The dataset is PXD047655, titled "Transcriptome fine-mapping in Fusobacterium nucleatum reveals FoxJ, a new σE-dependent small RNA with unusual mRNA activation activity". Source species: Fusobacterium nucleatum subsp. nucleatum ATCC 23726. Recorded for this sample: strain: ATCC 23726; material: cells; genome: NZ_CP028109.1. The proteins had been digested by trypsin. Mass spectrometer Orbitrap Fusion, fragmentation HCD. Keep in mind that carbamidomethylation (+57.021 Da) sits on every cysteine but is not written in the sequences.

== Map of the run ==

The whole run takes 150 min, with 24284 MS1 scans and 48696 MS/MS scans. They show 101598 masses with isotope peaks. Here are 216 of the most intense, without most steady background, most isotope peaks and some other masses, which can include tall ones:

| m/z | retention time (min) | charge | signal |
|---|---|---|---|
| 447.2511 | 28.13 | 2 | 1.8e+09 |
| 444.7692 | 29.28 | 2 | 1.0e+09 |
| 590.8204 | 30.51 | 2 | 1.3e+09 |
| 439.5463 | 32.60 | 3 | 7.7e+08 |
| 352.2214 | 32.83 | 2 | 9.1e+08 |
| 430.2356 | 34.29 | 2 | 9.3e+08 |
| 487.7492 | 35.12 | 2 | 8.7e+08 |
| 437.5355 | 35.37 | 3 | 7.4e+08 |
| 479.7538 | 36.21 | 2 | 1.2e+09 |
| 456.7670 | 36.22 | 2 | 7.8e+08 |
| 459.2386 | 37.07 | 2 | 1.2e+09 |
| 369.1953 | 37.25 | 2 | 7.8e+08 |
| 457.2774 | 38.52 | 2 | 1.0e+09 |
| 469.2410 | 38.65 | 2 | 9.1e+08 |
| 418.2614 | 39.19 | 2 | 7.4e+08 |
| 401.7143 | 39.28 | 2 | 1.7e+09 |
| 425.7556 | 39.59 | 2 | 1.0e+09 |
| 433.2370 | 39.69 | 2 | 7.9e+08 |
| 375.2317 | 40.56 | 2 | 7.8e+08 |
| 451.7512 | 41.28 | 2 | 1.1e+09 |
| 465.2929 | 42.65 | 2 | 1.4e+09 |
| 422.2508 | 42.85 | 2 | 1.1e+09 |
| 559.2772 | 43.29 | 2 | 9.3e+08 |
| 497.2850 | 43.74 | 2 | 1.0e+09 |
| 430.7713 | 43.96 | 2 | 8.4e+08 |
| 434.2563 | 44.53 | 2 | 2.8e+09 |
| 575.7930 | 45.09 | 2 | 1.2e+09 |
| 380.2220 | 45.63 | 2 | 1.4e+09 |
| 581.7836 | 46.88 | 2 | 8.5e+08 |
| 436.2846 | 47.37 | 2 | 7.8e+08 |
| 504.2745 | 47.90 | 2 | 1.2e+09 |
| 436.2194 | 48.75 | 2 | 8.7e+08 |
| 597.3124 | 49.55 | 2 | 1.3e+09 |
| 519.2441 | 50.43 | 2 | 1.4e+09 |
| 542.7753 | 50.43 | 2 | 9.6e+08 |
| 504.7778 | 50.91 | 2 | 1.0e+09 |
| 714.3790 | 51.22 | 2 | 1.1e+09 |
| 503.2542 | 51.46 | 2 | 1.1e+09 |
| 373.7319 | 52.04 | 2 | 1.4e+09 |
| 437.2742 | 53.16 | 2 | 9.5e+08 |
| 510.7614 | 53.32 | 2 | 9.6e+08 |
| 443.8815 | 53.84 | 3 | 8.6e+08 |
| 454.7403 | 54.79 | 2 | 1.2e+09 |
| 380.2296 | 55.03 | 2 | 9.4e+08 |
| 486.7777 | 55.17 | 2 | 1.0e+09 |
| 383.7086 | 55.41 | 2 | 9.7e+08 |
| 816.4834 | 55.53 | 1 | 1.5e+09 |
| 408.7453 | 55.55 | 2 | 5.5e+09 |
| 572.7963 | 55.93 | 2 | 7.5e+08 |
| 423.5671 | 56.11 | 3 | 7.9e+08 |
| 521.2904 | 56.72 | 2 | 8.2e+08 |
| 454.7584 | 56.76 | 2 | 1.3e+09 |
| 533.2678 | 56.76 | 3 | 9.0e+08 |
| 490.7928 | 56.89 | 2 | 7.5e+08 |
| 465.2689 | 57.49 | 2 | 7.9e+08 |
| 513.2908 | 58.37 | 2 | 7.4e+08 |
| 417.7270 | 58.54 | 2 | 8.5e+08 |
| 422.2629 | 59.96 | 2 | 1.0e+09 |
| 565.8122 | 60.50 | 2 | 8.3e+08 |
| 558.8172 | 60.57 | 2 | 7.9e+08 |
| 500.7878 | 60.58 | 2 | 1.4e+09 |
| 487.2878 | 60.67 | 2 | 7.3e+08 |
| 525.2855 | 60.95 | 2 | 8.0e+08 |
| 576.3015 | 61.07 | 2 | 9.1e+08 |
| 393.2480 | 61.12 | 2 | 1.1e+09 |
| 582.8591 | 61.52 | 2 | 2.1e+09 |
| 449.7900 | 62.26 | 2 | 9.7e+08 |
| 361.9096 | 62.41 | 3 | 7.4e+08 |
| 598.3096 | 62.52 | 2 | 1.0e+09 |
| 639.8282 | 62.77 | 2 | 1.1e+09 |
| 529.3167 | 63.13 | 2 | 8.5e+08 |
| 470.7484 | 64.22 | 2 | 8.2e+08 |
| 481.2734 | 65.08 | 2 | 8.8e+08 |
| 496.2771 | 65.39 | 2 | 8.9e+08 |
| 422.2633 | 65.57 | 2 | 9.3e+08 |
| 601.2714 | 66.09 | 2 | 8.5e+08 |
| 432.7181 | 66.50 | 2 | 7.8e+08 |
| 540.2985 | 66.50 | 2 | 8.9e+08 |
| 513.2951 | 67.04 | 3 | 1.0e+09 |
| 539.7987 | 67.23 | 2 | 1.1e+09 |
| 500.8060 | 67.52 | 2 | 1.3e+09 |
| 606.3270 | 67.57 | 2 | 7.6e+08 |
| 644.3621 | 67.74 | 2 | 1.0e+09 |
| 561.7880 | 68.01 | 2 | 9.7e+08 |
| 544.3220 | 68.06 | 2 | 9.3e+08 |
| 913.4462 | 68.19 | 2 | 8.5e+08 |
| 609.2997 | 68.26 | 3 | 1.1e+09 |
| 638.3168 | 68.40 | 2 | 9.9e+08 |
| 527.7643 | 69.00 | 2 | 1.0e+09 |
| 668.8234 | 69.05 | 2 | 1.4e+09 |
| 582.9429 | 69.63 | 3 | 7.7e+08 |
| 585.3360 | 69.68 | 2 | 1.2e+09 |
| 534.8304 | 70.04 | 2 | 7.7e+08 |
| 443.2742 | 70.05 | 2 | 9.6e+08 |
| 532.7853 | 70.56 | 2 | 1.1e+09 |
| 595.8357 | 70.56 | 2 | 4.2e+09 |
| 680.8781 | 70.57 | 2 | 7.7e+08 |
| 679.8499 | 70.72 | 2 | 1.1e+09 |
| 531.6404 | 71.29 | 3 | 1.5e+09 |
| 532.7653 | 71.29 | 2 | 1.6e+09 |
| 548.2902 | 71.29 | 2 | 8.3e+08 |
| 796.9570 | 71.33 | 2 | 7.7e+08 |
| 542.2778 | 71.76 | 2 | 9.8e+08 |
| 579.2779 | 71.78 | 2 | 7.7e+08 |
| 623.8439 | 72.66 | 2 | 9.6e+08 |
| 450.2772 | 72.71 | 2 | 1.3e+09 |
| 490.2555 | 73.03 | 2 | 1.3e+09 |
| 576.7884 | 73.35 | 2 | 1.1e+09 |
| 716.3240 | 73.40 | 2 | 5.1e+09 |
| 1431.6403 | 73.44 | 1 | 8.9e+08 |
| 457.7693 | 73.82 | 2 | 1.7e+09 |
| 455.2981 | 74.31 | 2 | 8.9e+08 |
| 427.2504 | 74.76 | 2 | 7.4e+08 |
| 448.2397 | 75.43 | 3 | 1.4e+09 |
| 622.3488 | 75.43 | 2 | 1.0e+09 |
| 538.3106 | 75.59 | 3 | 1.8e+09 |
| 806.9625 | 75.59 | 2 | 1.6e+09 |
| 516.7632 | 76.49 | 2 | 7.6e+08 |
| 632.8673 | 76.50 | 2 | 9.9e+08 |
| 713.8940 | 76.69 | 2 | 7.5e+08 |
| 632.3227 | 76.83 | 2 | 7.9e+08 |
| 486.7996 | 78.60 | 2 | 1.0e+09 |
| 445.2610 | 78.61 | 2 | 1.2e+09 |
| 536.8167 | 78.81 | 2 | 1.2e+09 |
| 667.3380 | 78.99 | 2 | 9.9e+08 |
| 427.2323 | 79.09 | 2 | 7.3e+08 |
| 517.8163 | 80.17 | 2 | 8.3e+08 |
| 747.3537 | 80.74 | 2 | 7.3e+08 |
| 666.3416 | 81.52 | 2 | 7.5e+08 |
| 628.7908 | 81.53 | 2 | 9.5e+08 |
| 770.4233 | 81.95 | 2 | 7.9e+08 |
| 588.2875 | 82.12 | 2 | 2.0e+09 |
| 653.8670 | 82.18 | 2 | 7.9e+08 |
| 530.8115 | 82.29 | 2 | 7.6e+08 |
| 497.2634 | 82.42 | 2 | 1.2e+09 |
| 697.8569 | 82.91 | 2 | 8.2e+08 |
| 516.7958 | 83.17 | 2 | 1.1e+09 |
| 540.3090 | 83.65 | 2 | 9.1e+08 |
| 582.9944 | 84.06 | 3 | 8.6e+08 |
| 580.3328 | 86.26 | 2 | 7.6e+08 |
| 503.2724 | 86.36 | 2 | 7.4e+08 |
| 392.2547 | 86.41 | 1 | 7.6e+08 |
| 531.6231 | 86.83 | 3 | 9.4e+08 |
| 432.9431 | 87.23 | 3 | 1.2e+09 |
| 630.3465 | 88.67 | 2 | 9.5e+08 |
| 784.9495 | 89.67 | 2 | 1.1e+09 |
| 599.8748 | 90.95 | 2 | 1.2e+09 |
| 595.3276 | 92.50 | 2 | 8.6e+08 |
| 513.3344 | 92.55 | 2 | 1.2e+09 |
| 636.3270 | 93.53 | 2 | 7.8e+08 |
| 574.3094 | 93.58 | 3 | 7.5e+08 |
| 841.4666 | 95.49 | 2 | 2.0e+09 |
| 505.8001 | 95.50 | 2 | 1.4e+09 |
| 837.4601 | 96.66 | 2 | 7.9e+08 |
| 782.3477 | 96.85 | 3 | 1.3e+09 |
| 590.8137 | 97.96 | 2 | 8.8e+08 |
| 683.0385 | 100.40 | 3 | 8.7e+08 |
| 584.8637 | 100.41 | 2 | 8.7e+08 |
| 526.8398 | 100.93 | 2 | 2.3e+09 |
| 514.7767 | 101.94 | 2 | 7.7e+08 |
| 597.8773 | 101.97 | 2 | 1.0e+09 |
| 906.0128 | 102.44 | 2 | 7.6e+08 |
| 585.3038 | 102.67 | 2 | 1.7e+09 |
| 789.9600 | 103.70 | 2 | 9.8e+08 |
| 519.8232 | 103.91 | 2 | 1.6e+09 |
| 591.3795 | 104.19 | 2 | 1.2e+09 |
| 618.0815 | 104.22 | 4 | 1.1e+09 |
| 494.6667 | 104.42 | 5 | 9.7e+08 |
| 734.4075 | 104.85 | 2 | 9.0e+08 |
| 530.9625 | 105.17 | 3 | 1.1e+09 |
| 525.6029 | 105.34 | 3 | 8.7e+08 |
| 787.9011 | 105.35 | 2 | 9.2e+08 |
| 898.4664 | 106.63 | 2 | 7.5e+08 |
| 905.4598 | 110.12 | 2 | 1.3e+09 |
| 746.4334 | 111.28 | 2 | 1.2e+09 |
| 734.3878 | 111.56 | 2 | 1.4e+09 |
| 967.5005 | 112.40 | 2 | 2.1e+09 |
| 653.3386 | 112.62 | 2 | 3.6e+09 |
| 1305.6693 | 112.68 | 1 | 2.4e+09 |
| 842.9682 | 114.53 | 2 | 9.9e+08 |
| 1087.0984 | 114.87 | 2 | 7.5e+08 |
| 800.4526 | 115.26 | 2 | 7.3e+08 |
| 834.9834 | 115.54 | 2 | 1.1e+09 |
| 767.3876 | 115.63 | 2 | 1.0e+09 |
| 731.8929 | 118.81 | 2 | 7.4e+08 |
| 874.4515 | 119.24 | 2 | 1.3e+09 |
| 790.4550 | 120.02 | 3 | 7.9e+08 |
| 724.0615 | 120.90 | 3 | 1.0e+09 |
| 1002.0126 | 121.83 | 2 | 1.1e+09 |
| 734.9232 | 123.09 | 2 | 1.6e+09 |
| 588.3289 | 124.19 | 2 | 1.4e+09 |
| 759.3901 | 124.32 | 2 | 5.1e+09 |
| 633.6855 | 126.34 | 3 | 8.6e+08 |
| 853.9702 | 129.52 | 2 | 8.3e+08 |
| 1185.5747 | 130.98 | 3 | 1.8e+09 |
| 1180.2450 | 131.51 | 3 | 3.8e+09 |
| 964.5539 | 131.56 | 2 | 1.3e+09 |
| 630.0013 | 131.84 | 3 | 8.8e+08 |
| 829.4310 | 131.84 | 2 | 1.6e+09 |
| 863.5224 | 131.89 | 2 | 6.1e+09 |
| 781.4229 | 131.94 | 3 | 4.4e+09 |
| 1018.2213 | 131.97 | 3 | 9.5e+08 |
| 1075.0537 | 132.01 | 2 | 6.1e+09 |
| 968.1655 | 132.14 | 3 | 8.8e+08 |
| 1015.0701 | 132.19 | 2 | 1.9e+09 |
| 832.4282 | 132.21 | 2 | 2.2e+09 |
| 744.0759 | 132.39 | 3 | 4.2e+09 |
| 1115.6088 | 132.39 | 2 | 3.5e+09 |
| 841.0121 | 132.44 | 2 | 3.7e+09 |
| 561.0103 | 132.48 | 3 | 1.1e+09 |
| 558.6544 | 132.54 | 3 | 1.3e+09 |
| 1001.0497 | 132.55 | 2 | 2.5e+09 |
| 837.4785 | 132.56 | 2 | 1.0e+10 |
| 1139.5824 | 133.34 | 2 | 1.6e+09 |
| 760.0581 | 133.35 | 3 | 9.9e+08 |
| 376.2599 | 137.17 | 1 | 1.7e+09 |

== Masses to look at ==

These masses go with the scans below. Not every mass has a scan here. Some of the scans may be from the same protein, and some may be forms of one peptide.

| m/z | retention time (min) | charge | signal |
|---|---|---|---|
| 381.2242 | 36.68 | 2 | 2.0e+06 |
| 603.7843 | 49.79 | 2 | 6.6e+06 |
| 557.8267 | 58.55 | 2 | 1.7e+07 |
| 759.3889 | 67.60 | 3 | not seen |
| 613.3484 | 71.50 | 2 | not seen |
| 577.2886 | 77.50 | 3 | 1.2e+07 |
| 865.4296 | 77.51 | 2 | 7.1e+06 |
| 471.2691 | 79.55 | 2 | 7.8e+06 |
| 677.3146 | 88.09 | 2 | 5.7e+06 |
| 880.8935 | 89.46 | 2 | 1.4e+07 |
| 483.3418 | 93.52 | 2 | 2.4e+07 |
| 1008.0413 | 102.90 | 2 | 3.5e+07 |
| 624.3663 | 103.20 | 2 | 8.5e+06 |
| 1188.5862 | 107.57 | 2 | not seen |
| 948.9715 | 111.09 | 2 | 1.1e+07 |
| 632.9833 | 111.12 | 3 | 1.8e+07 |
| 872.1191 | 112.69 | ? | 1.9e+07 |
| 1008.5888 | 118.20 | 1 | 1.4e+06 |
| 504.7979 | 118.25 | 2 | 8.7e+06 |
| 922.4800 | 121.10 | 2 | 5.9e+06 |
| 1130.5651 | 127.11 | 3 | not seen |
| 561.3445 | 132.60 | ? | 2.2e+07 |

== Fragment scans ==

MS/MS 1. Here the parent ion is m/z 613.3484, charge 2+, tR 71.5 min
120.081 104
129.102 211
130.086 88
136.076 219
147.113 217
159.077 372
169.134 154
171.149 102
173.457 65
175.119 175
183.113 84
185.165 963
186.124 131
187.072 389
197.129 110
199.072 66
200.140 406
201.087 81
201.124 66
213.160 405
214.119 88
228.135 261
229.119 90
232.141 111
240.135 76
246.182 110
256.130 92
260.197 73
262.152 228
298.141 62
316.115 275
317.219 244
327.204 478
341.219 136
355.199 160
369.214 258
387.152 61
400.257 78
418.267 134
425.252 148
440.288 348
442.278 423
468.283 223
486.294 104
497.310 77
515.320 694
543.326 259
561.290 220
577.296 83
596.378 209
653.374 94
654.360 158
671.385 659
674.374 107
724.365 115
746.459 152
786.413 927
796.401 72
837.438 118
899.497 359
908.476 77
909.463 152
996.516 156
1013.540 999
Candidates: {"VINIDQTPIGR": "99%"}
Interpreted peaks:
175.119 y1
185.165 a2
200.140 IN-CO internal
201.124 ID-CO internal
213.160 b2
228.135 IN internal
229.119 ID internal
232.141 y2
327.204 b3
341.219 INI internal
369.214 TPIG internal
425.252 y4-NH3
440.288 b4
442.278 y4
543.326 y5
653.374 y6-H2O
654.360 y6-NH3
671.385 y6
786.413 y7
899.497 y8
996.516 y9-NH3
1013.540 y9

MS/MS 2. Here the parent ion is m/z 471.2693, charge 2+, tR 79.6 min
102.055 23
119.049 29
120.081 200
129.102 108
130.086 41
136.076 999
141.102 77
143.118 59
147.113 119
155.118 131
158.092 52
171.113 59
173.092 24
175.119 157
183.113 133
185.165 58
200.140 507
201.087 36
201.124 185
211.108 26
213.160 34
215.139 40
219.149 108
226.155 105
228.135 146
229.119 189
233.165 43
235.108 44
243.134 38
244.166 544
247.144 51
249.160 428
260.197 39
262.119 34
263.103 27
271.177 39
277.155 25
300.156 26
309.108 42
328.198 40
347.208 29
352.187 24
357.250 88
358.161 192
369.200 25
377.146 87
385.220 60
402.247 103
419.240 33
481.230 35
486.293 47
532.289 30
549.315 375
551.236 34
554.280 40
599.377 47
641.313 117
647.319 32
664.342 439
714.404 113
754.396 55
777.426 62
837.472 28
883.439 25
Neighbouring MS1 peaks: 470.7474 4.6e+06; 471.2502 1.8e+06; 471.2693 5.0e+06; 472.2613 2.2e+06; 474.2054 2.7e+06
Candidates: {"NIDIELPK": "99%"}
Interpreted peaks:
102.055 imm E
129.102 y1-H2O
130.086 y1-NH3
147.113 y1
200.140 a2
211.108 b2-NH3
226.155 y2-H2O
228.135 b2
244.166 y2
357.250 y3
358.161 DIE internal
486.293 y4
599.377 y5
714.404 y6
Likely also present: YIDFGGIR, 2+, precursor 470.75. Ions: y1 175.119, b2 277.155, y4 402.247, y5 549.315, y6 664.342, y7 777.426

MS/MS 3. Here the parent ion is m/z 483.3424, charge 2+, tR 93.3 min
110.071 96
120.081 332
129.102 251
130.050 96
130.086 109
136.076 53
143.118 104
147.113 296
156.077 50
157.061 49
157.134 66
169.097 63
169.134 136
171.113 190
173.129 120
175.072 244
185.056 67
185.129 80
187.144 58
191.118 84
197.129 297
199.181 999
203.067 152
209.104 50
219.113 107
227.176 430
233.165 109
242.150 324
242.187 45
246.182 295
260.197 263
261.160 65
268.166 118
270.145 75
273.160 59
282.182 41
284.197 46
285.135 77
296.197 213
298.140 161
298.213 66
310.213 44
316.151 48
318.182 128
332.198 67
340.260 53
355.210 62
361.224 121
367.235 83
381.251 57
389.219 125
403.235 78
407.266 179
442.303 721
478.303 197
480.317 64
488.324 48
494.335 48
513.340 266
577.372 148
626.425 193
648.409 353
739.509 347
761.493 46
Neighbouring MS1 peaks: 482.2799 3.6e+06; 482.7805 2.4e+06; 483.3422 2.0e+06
Candidates: {"IILLAPVVK": "99%"}
Interpreted peaks:
129.102 y1-H2O
130.086 y1-NH3
147.113 y1
199.181 a2
227.176 b2
246.182 y2
268.166 APV internal
282.182 LAP internal
296.197 PVV internal
298.213 LLA internal
340.260 b3
367.235 APVV internal
381.251 LAPV internal
442.303 y4
513.340 y5
626.425 y6
739.509 y7
Likely also present: DSIAVAFLK, 2+, precursor 482.28. Ions: b2 203.067, y2 260.197, b3 316.151, y3 407.266, y4 478.303, y5 577.372, y6 648.409, y7 761.493

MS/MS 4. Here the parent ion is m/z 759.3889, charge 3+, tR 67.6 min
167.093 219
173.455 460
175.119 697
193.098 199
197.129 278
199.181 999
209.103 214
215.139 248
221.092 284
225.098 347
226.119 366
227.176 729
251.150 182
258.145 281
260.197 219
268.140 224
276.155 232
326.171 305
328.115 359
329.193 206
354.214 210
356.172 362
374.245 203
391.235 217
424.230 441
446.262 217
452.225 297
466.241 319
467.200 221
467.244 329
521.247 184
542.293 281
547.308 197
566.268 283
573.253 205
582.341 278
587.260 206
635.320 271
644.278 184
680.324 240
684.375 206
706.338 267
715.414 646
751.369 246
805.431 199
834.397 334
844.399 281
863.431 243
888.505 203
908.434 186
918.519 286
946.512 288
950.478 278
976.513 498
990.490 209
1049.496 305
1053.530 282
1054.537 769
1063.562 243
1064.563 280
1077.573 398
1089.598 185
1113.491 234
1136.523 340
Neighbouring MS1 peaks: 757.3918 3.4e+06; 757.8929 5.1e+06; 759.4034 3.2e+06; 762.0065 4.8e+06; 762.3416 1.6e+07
Candidates: {"LLFAHIGTAHCPICHTAVEK at M+1": "90%"}
Interpreted peaks:
199.181 a2
227.176 b2
258.145 y2-H2O
276.155 y2
356.172 FAH internal
374.245 b3
446.262 y4
547.308 y5
582.341 b5
680.324 PICHTA internal
844.399 y7
1054.537 y9

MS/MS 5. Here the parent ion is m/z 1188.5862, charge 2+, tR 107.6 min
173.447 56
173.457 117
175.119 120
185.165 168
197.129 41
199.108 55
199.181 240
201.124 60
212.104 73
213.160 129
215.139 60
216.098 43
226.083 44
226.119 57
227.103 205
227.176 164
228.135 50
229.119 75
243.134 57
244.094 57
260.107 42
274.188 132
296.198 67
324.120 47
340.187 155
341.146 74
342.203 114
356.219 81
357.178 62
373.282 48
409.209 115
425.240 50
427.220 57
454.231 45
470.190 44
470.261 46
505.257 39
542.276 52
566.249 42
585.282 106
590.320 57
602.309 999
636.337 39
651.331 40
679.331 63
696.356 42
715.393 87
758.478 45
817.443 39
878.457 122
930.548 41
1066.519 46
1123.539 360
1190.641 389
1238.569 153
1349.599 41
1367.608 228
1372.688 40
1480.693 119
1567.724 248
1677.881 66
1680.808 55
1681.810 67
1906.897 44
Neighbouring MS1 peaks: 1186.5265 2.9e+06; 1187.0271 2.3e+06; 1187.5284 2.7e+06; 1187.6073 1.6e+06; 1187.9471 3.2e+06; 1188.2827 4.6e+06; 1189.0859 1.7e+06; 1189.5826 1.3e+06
Candidates: {"LIENPELSIEDGGMYIPGAMAR": "99%"}
Interpreted peaks:
175.119 y1
199.108 PE-CO internal
199.181 a2
201.124 LS internal
212.104 NP internal
215.139 IE-CO internal
216.098 EN-CO internal
226.083 EN-H2O internal
226.119 PGA internal
227.103 PE internal
227.176 b2
243.134 IE internal
244.094 EN internal
260.107 GAM internal
340.187 PEL internal
341.146 ENP internal
356.219 b3
357.178 IEN internal
427.220 PELS internal
454.231 IENP internal
470.190 ENPE internal
470.261 b4
505.257 y5
585.282 y6-NH3
602.309 y6
679.331 b6-NH3
696.356 b6
715.393 y7
878.457 y8
1066.519 y10
1123.539 y11
1238.569 y12
1349.599 y13-H2O
1367.608 y13
1480.693 y14
1567.724 y15
1680.808 y16
1681.810 y16 isotope
1906.897 y18

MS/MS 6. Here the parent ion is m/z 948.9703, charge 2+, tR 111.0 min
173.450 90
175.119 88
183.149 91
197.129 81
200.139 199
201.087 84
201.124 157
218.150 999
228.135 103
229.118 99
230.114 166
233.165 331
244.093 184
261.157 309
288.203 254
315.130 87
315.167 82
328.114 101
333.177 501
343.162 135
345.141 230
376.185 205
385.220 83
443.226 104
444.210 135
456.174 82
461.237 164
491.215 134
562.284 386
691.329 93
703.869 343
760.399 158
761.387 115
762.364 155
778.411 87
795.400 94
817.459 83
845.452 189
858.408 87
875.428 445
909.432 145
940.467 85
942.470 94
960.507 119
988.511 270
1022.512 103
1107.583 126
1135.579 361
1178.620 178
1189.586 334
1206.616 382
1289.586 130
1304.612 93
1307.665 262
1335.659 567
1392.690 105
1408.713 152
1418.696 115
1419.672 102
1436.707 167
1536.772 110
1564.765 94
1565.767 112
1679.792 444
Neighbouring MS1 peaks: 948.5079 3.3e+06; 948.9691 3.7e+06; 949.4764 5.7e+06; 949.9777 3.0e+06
Candidates: {"LFDDIRDIFAETQDAK": "99%"}
Interpreted peaks:
200.139 y2-H2O
201.087 AE internal
201.124 y2-NH3
218.150 y2
229.118 DI internal
230.114 TQ internal
233.165 a2
244.093 QD internal
261.157 b2
315.130 QDA internal
315.167 y3-H2O
333.177 y3
345.141 TQD internal
376.185 b3
385.220 DIR internal
443.226 y4-H2O
444.210 y4-NH3
461.237 y4
491.215 b4
562.284 y5
691.329 y6
703.869 y12^2+
760.399 b6
761.387 y13^2+
762.364 y7
858.408 b7-NH3
875.428 b7
909.432 y8
940.467 p-NH3^2+
988.511 b8
1022.512 y9
1107.583 a9
1135.579 b9
1178.620 a10
1189.586 b10-NH3
1206.616 b10
1307.665 a11
1335.659 b11
1408.713 a12
1418.696 b12-H2O
1419.672 b12-NH3
1436.707 b12
1536.772 a13
1564.765 b13
1565.767 b13 isotope
1679.792 b14

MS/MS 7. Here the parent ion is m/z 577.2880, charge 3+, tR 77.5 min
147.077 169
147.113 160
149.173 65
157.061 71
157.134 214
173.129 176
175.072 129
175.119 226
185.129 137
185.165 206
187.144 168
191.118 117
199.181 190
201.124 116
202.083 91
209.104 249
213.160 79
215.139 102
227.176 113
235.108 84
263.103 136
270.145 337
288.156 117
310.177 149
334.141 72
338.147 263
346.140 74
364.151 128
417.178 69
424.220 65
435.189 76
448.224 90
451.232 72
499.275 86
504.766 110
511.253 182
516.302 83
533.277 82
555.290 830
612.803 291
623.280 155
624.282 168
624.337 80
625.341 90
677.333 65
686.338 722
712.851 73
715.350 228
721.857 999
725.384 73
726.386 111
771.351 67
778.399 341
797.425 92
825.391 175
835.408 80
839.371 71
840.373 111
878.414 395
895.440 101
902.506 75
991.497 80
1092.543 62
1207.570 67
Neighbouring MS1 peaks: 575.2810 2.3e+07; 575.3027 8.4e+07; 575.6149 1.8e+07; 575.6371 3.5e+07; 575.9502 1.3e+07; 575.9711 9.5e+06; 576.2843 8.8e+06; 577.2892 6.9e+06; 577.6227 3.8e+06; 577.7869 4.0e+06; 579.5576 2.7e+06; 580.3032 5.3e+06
Candidates: {"SSLAFDTIYSEGQRR": "99%"}
Interpreted peaks:
147.077 a2
157.061 b2-H2O
157.134 LA-CO internal
173.129 SL-CO internal
175.072 b2
175.119 y1
185.129 LA internal
187.144 TI-CO internal
201.124 SL internal
215.139 TI internal
235.108 FD-CO internal
263.103 FD internal
270.145 b3-H2O
288.156 b3
334.141 AFD internal
346.140 FDT-H2O internal
364.151 FDT internal
435.189 AFDT internal
448.224 y7^2+
499.275 y4-NH3
504.766 y8^2+
516.302 y4
555.290 y9^2+
612.803 y10^2+
677.333 y11-H2O^2+
686.338 y11^2+
712.851 y12-H2O^2+
715.350 y6-NH3
721.857 y12^2+
778.399 y13^2+
878.414 y7-NH3
895.440 y7
991.497 y8-NH3
1092.543 y9-NH3
1207.570 y10-NH3

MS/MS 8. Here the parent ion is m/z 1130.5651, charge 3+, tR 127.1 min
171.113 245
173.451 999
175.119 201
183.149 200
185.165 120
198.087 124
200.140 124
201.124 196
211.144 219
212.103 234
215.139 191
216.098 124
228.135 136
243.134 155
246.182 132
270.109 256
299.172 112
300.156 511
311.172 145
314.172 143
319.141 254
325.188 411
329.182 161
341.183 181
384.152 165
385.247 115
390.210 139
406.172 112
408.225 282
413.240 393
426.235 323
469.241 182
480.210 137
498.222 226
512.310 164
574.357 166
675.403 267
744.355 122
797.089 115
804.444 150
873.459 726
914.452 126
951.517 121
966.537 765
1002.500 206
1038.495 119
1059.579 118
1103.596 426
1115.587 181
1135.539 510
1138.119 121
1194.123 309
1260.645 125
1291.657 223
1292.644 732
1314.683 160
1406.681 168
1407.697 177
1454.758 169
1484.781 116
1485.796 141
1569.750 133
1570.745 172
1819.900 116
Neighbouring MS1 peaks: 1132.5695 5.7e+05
Candidates: unidentified

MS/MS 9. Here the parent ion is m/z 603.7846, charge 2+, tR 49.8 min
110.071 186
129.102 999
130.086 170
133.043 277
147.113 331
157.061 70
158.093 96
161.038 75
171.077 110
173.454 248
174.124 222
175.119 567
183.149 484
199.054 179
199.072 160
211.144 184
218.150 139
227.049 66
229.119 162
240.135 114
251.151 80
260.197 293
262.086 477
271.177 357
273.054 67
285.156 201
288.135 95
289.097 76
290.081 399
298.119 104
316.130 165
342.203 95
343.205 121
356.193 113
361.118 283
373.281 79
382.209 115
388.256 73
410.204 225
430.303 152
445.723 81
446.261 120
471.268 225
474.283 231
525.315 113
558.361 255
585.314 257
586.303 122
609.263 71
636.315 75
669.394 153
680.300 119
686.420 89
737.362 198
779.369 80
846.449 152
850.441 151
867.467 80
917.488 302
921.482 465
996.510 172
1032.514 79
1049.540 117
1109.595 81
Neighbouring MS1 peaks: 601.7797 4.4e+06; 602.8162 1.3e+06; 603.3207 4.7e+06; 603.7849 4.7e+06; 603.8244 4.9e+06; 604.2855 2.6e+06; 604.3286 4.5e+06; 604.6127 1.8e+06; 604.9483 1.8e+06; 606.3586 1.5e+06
Candidates: {"CEACQGAGILK": "99%"}
Interpreted peaks:
129.102 y1-H2O
130.086 y1-NH3
133.043 a1
147.113 y1
260.197 y2
262.086 a2
290.081 b2
361.118 b3
373.281 y3
430.303 y4
558.361 y6
669.394 y7-NH3
686.420 y7
846.449 y8
917.488 y9

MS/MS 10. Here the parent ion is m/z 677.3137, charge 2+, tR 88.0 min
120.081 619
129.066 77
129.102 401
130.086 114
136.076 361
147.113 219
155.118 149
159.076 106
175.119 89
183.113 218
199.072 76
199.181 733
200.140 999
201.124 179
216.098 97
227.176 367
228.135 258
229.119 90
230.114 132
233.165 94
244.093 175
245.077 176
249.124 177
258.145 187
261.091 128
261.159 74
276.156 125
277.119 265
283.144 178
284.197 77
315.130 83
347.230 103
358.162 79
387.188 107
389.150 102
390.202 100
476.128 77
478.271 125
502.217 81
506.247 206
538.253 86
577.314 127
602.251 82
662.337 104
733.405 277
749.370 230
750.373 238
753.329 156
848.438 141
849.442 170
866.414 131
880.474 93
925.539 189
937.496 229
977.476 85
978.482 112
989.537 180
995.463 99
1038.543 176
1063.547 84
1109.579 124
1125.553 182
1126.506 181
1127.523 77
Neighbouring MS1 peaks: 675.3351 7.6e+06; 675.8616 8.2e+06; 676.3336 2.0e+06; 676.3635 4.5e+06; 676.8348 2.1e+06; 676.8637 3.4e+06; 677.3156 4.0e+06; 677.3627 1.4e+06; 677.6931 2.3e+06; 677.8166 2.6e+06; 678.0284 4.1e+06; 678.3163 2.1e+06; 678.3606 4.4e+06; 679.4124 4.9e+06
Candidates: {"NIMEICDMSIK": "99%"}
Interpreted peaks:
129.102 y1-H2O
130.086 y1-NH3
147.113 y1
200.140 a2
228.135 b2
347.230 y3
389.150 ICD internal
478.271 y4
753.329 y6
866.414 y7
995.463 y8
1126.506 y9
Likely also present: ILFEVSGVTEEK, 2+, precursor 675.86. Ions: b2 227.176, y2 276.156, y4 506.247, y6 662.337, y7 749.370, y8 848.438, y9 977.476

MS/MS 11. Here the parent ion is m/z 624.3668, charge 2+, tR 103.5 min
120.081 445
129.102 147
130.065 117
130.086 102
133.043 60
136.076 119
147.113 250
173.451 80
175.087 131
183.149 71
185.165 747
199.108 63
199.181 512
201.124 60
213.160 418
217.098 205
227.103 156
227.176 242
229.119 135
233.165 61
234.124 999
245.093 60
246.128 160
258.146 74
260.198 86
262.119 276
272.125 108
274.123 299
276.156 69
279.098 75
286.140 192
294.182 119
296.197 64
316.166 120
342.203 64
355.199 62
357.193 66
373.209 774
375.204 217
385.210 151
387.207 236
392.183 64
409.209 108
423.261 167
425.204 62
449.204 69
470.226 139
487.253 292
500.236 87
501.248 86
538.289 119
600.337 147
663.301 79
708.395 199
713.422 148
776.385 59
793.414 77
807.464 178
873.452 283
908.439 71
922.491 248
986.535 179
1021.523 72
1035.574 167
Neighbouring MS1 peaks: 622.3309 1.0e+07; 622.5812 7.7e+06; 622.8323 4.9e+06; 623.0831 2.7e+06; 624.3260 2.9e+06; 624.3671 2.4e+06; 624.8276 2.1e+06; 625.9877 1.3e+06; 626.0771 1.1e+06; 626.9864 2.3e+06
Candidates: {"VLIDVGLDYIK": "99%"}
Interpreted peaks:
129.102 y1-H2O
130.086 y1-NH3
136.076 imm Y
147.113 y1
185.165 a2
213.160 b2
260.198 y2
272.125 DVG internal
286.140 GLD internal
342.203 LID internal
385.210 IDVG internal
392.183 LDY internal
423.261 y3
449.204 GLDY internal
538.289 y4
708.395 y6
807.464 y7
922.491 y8
1035.574 y9
Likely also present: NFLCLLNPEK, 2+, precursor 624.33. Ions: b2 262.119, y2 276.156, y3 373.209, b3 375.204, y4 487.253, y5 600.337, y6 713.422, y7 873.452, y8 986.535

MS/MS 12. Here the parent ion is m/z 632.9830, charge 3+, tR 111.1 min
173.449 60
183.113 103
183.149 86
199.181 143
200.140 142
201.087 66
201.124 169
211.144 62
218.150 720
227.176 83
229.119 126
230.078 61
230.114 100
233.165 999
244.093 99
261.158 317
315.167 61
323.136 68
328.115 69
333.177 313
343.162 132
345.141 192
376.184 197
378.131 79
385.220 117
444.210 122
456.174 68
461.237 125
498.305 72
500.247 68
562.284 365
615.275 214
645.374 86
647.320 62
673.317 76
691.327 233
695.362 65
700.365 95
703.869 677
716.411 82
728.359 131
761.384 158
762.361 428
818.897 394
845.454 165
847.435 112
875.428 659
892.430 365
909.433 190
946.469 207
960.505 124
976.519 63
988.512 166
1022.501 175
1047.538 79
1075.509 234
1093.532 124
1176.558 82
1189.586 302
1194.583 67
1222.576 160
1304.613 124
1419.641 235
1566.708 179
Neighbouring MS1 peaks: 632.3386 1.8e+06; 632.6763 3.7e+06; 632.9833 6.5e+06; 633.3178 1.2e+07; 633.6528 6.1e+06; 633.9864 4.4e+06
The same neutral mass as scan 6, in a different charge state and at about the same time. Recurring here: scan 6's y3, y4, y5, y6, y7, y8, y12^2+ and y13^2+.
Candidates: {"LFDDIRDIFAETQDAK": "99%"}
Interpreted peaks:
200.140 y2-H2O
201.087 AE internal
201.124 y2-NH3
218.150 y2
229.119 DI internal
230.114 TQ internal
233.165 a2
244.093 QD internal
261.158 b2
315.167 y3-H2O
333.177 y3
345.141 TQD internal
376.184 b3
378.131 FDD internal
385.220 DIR internal
444.210 y4-NH3
461.237 y4
498.305 IRDI internal
500.247 DDIR internal
562.284 y5
647.320 y11^2+
673.317 y6-H2O
691.327 y6
695.362 y12-NH3^2+
703.869 y12^2+
761.384 y13^2+
762.361 y7
818.897 y14^2+
847.435 a7
875.428 b7
892.430 y15^2+
909.433 y8
988.512 b8
1189.586 b10-NH3

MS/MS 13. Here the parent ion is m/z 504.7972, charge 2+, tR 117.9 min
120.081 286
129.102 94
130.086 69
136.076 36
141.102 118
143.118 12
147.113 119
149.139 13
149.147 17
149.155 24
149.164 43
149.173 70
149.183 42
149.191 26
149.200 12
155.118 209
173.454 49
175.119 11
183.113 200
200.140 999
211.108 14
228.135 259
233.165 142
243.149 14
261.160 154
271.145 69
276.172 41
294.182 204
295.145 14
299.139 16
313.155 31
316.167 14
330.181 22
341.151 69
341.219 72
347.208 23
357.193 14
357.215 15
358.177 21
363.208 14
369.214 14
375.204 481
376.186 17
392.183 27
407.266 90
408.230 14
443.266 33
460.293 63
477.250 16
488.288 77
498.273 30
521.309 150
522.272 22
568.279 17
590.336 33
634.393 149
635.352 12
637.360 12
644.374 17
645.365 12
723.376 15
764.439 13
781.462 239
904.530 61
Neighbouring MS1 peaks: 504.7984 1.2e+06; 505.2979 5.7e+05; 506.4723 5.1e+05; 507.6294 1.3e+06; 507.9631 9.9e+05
Candidates: {"NIFLNLFK": "99%"}
Interpreted peaks:
120.081 imm F
129.102 y1-H2O
130.086 y1-NH3
147.113 y1
200.140 a2
211.108 b2-NH3
228.135 b2
261.160 y4^2+
276.172 y2-H2O
294.182 y2
341.219 LNL internal
347.208 a3
357.193 b3-H2O
358.177 b3-NH3
375.204 b3
407.266 y3
460.293 a4
488.288 b4
521.309 y4
634.393 y5
764.439 y6-NH3
781.462 y6

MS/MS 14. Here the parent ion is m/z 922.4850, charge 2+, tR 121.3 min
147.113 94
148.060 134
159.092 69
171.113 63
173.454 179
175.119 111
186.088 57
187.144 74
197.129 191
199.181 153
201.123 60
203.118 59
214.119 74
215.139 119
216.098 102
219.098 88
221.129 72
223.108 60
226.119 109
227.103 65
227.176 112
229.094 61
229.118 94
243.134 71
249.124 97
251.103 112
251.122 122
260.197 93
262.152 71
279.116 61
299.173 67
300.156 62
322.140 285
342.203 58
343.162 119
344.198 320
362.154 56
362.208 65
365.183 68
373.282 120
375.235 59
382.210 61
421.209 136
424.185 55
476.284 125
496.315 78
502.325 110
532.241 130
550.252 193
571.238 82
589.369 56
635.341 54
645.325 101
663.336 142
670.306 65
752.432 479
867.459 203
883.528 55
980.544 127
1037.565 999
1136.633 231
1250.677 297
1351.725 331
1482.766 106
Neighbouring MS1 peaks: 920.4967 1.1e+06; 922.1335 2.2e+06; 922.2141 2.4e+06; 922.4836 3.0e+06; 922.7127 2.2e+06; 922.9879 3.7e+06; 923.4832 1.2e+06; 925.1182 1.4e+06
Candidates: {"LTFMTNVGLDYLTLSR": "99%"}
Interpreted peaks:
171.113 GL internal
175.119 y1
187.144 a2
197.129 b2-H2O
201.123 LS internal
214.119 NV internal
215.139 b2
216.098 TN internal
221.129 TF-CO internal
229.118 LD internal
249.124 TF internal
251.122 FM-CO internal
262.152 y2
279.116 FM internal
344.198 b3-H2O
362.208 b3
375.235 y3
476.284 y4
589.369 y5
752.432 y6
867.459 y7
980.544 y8
1037.565 y9
1136.633 y10
1250.677 y11
1351.725 y12
1482.766 y13

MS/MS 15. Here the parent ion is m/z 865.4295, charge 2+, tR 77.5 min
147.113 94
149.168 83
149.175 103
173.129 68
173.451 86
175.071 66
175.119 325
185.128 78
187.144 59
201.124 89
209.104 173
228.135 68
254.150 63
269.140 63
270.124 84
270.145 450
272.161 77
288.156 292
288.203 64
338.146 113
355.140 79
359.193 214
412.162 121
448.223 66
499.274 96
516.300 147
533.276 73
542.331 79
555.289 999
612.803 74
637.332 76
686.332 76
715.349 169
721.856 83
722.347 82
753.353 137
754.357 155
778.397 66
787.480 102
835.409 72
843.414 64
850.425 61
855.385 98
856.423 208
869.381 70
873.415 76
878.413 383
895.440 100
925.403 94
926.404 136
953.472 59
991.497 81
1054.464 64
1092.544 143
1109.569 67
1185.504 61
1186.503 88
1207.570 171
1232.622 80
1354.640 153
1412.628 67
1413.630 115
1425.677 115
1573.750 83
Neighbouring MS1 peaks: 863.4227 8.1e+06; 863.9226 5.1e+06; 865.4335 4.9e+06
Same neutral mass as scan 7, at another charge and at about the same time. Recurring here: scan 7's y4, y7, y7^2+, y9^2+, y10^2+, y11^2+, y12^2+ and y13^2+.
Candidates: {"SSLAFDTIYSEGQRR": "99%"}
Interpreted peaks:
173.129 SL-CO internal
175.071 b2
175.119 y1
185.128 LA internal
201.124 SL internal
254.150 SLA-H2O internal
270.145 b3-H2O
272.161 SLA internal
288.156 b3
359.193 b4
448.223 y7^2+
499.274 y4-NH3
516.300 y4
555.289 y9^2+
612.803 y10^2+
686.332 y11^2+
715.349 y6-NH3
721.856 y12^2+
778.397 y13^2+
856.423 p-H2O^2+
878.413 y7-NH3
895.440 y7
991.497 y8-NH3
1092.544 y9-NH3
1109.569 y9
1207.570 y10-NH3
1354.640 y11-NH3
1425.677 y12-NH3

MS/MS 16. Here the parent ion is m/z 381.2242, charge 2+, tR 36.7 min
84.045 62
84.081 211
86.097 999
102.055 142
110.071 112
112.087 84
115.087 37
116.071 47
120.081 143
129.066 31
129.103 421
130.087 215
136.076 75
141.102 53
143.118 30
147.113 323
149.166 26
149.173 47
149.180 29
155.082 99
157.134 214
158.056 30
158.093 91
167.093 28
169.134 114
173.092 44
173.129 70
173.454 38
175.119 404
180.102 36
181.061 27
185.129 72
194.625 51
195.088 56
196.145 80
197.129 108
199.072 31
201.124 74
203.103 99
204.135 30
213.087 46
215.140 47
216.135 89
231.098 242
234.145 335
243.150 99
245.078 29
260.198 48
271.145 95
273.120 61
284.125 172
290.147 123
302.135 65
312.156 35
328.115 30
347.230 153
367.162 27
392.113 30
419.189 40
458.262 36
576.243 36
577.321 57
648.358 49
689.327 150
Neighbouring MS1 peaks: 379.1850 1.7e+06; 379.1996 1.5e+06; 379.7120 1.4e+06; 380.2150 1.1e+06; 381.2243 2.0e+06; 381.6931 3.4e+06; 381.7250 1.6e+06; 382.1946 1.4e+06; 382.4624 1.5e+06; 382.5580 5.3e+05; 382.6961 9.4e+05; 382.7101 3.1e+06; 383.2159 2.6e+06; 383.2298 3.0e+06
Candidates: {"LATELSK": "85%", "LAETISK": "10%"}
Different peptides fit this precursor.
Interpreted peaks (first sequence):
84.045 imm E-H2O
84.081 imm K-NH3
86.097 imm L/I
102.055 imm E
129.103 y1-H2O
130.087 y1-NH3
147.113 y1
157.134 a2
185.129 b2
216.135 y2-H2O
234.145 y2
284.125 ATE-H2O internal
302.135 ATE internal
347.230 y3
458.262 y4-H2O
577.321 y5
648.358 y6

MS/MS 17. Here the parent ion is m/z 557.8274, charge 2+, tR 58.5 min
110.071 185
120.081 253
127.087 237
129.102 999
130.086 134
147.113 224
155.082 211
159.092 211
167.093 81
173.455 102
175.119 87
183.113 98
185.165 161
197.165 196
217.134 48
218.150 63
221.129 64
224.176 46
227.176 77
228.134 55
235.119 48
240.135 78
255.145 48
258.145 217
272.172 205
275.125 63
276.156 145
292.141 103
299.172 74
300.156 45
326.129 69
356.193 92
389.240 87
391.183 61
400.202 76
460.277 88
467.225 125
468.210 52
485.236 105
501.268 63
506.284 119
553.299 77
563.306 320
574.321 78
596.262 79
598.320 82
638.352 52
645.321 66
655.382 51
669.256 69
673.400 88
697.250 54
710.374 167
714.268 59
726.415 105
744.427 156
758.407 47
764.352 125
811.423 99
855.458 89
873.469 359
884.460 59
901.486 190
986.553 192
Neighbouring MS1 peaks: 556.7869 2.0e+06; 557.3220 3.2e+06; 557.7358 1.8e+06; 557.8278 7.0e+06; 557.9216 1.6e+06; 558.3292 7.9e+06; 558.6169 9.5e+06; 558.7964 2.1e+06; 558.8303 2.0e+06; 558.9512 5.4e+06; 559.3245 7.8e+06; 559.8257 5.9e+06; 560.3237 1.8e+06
Candidates: {"KIEGLNALEK": "99%"}
Interpreted peaks:
129.102 y1-H2O
130.086 y1-NH3
147.113 y1
224.176 b2-H2O
258.145 y2-H2O
276.156 y2
299.172 LNA internal
300.156 IEG internal
356.193 GLNA internal
389.240 y3
460.277 y4
574.321 y5
638.352 b6-NH3
655.382 b6
726.415 b7
744.427 y7
855.458 y8-H2O
873.469 y8
986.553 y9

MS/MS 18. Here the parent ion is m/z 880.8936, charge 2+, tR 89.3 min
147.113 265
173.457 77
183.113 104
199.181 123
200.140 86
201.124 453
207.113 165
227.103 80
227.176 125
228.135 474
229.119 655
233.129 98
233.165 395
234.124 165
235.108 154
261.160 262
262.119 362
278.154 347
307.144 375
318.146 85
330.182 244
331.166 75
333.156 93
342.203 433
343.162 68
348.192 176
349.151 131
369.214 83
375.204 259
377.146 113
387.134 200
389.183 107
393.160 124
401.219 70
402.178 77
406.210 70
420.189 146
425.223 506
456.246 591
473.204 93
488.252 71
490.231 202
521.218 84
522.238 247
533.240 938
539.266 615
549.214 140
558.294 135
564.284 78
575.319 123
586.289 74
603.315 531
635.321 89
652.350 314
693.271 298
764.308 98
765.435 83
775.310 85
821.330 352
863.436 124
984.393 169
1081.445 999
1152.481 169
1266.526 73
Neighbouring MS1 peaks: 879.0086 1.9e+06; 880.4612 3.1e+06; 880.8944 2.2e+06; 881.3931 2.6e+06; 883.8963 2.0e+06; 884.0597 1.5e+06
Candidates: {"LFSFNAPYGACPECK": "99%"}
Interpreted peaks:
147.113 y1
233.165 a2
261.160 b2
307.144 y2
318.146 PYG internal
330.182 b3-H2O
333.156 FNA internal
348.192 b3
349.151 SFN internal
387.134 CPE internal
389.183 APYG internal
420.189 SFNA internal
533.240 y4
549.214 PYGAC internal
693.271 y5
764.308 y6
821.330 y7
984.393 y8
1081.445 y9
1152.481 y10
1266.526 y11

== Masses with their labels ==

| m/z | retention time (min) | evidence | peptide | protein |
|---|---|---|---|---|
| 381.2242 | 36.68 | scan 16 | LATELSK | uvrA |
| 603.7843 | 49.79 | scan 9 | CEACQGAGILK | uvrA |
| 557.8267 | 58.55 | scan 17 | KIEGLNALEK | uvrA |
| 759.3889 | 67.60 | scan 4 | LLFAHIGTAHCPICHTAVEK at M+1 | uvrA |
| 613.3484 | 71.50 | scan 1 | VINIDQTPIGR | uvrA |
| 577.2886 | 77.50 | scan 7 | SSLAFDTIYSEGQRR | uvrA |
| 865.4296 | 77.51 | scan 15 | SSLAFDTIYSEGQRR | uvrA |
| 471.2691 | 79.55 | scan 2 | NIDIELPK | uvrA |
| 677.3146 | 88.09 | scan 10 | NIMEICDMSIK | uvrA |
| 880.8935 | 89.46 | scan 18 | LFSFNAPYGACPECK | uvrA |
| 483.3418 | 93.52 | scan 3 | IILLAPVVK | uvrA |
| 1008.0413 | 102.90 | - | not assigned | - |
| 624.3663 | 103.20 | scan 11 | VLIDVGLDYIK | uvrA |
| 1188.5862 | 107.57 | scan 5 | LIENPELSIEDGGMYIPGAMAR | uvrA |
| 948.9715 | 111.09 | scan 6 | LFDDIRDIFAETQDAK | uvrA |
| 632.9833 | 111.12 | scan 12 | LFDDIRDIFAETQDAK | uvrA |
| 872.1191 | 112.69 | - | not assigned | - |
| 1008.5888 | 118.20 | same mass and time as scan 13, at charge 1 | NIFLNLFK | uvrA |
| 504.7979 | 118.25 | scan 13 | NIFLNLFK | uvrA |
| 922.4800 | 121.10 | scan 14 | LTFMTNVGLDYLTLSR | uvrA |
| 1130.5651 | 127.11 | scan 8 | not assigned | - |
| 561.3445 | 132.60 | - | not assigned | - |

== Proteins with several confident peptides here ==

- Scans 1, 2, 3, 4, 5, 6, 7, 9, 10, 11, 12, 13, 14, 15, 16, 17 and 18: 15 peptides of UvrABC system protein A (uvrA, D5RCJ7). These scans cover residues 32-39, 54-68, 126-145, 165-173, 181-188, 284-298, 311-332, 445-455, 485-500, 690-710, 722-737, 755-765, 827-837 and 855-861 of its 960 residues.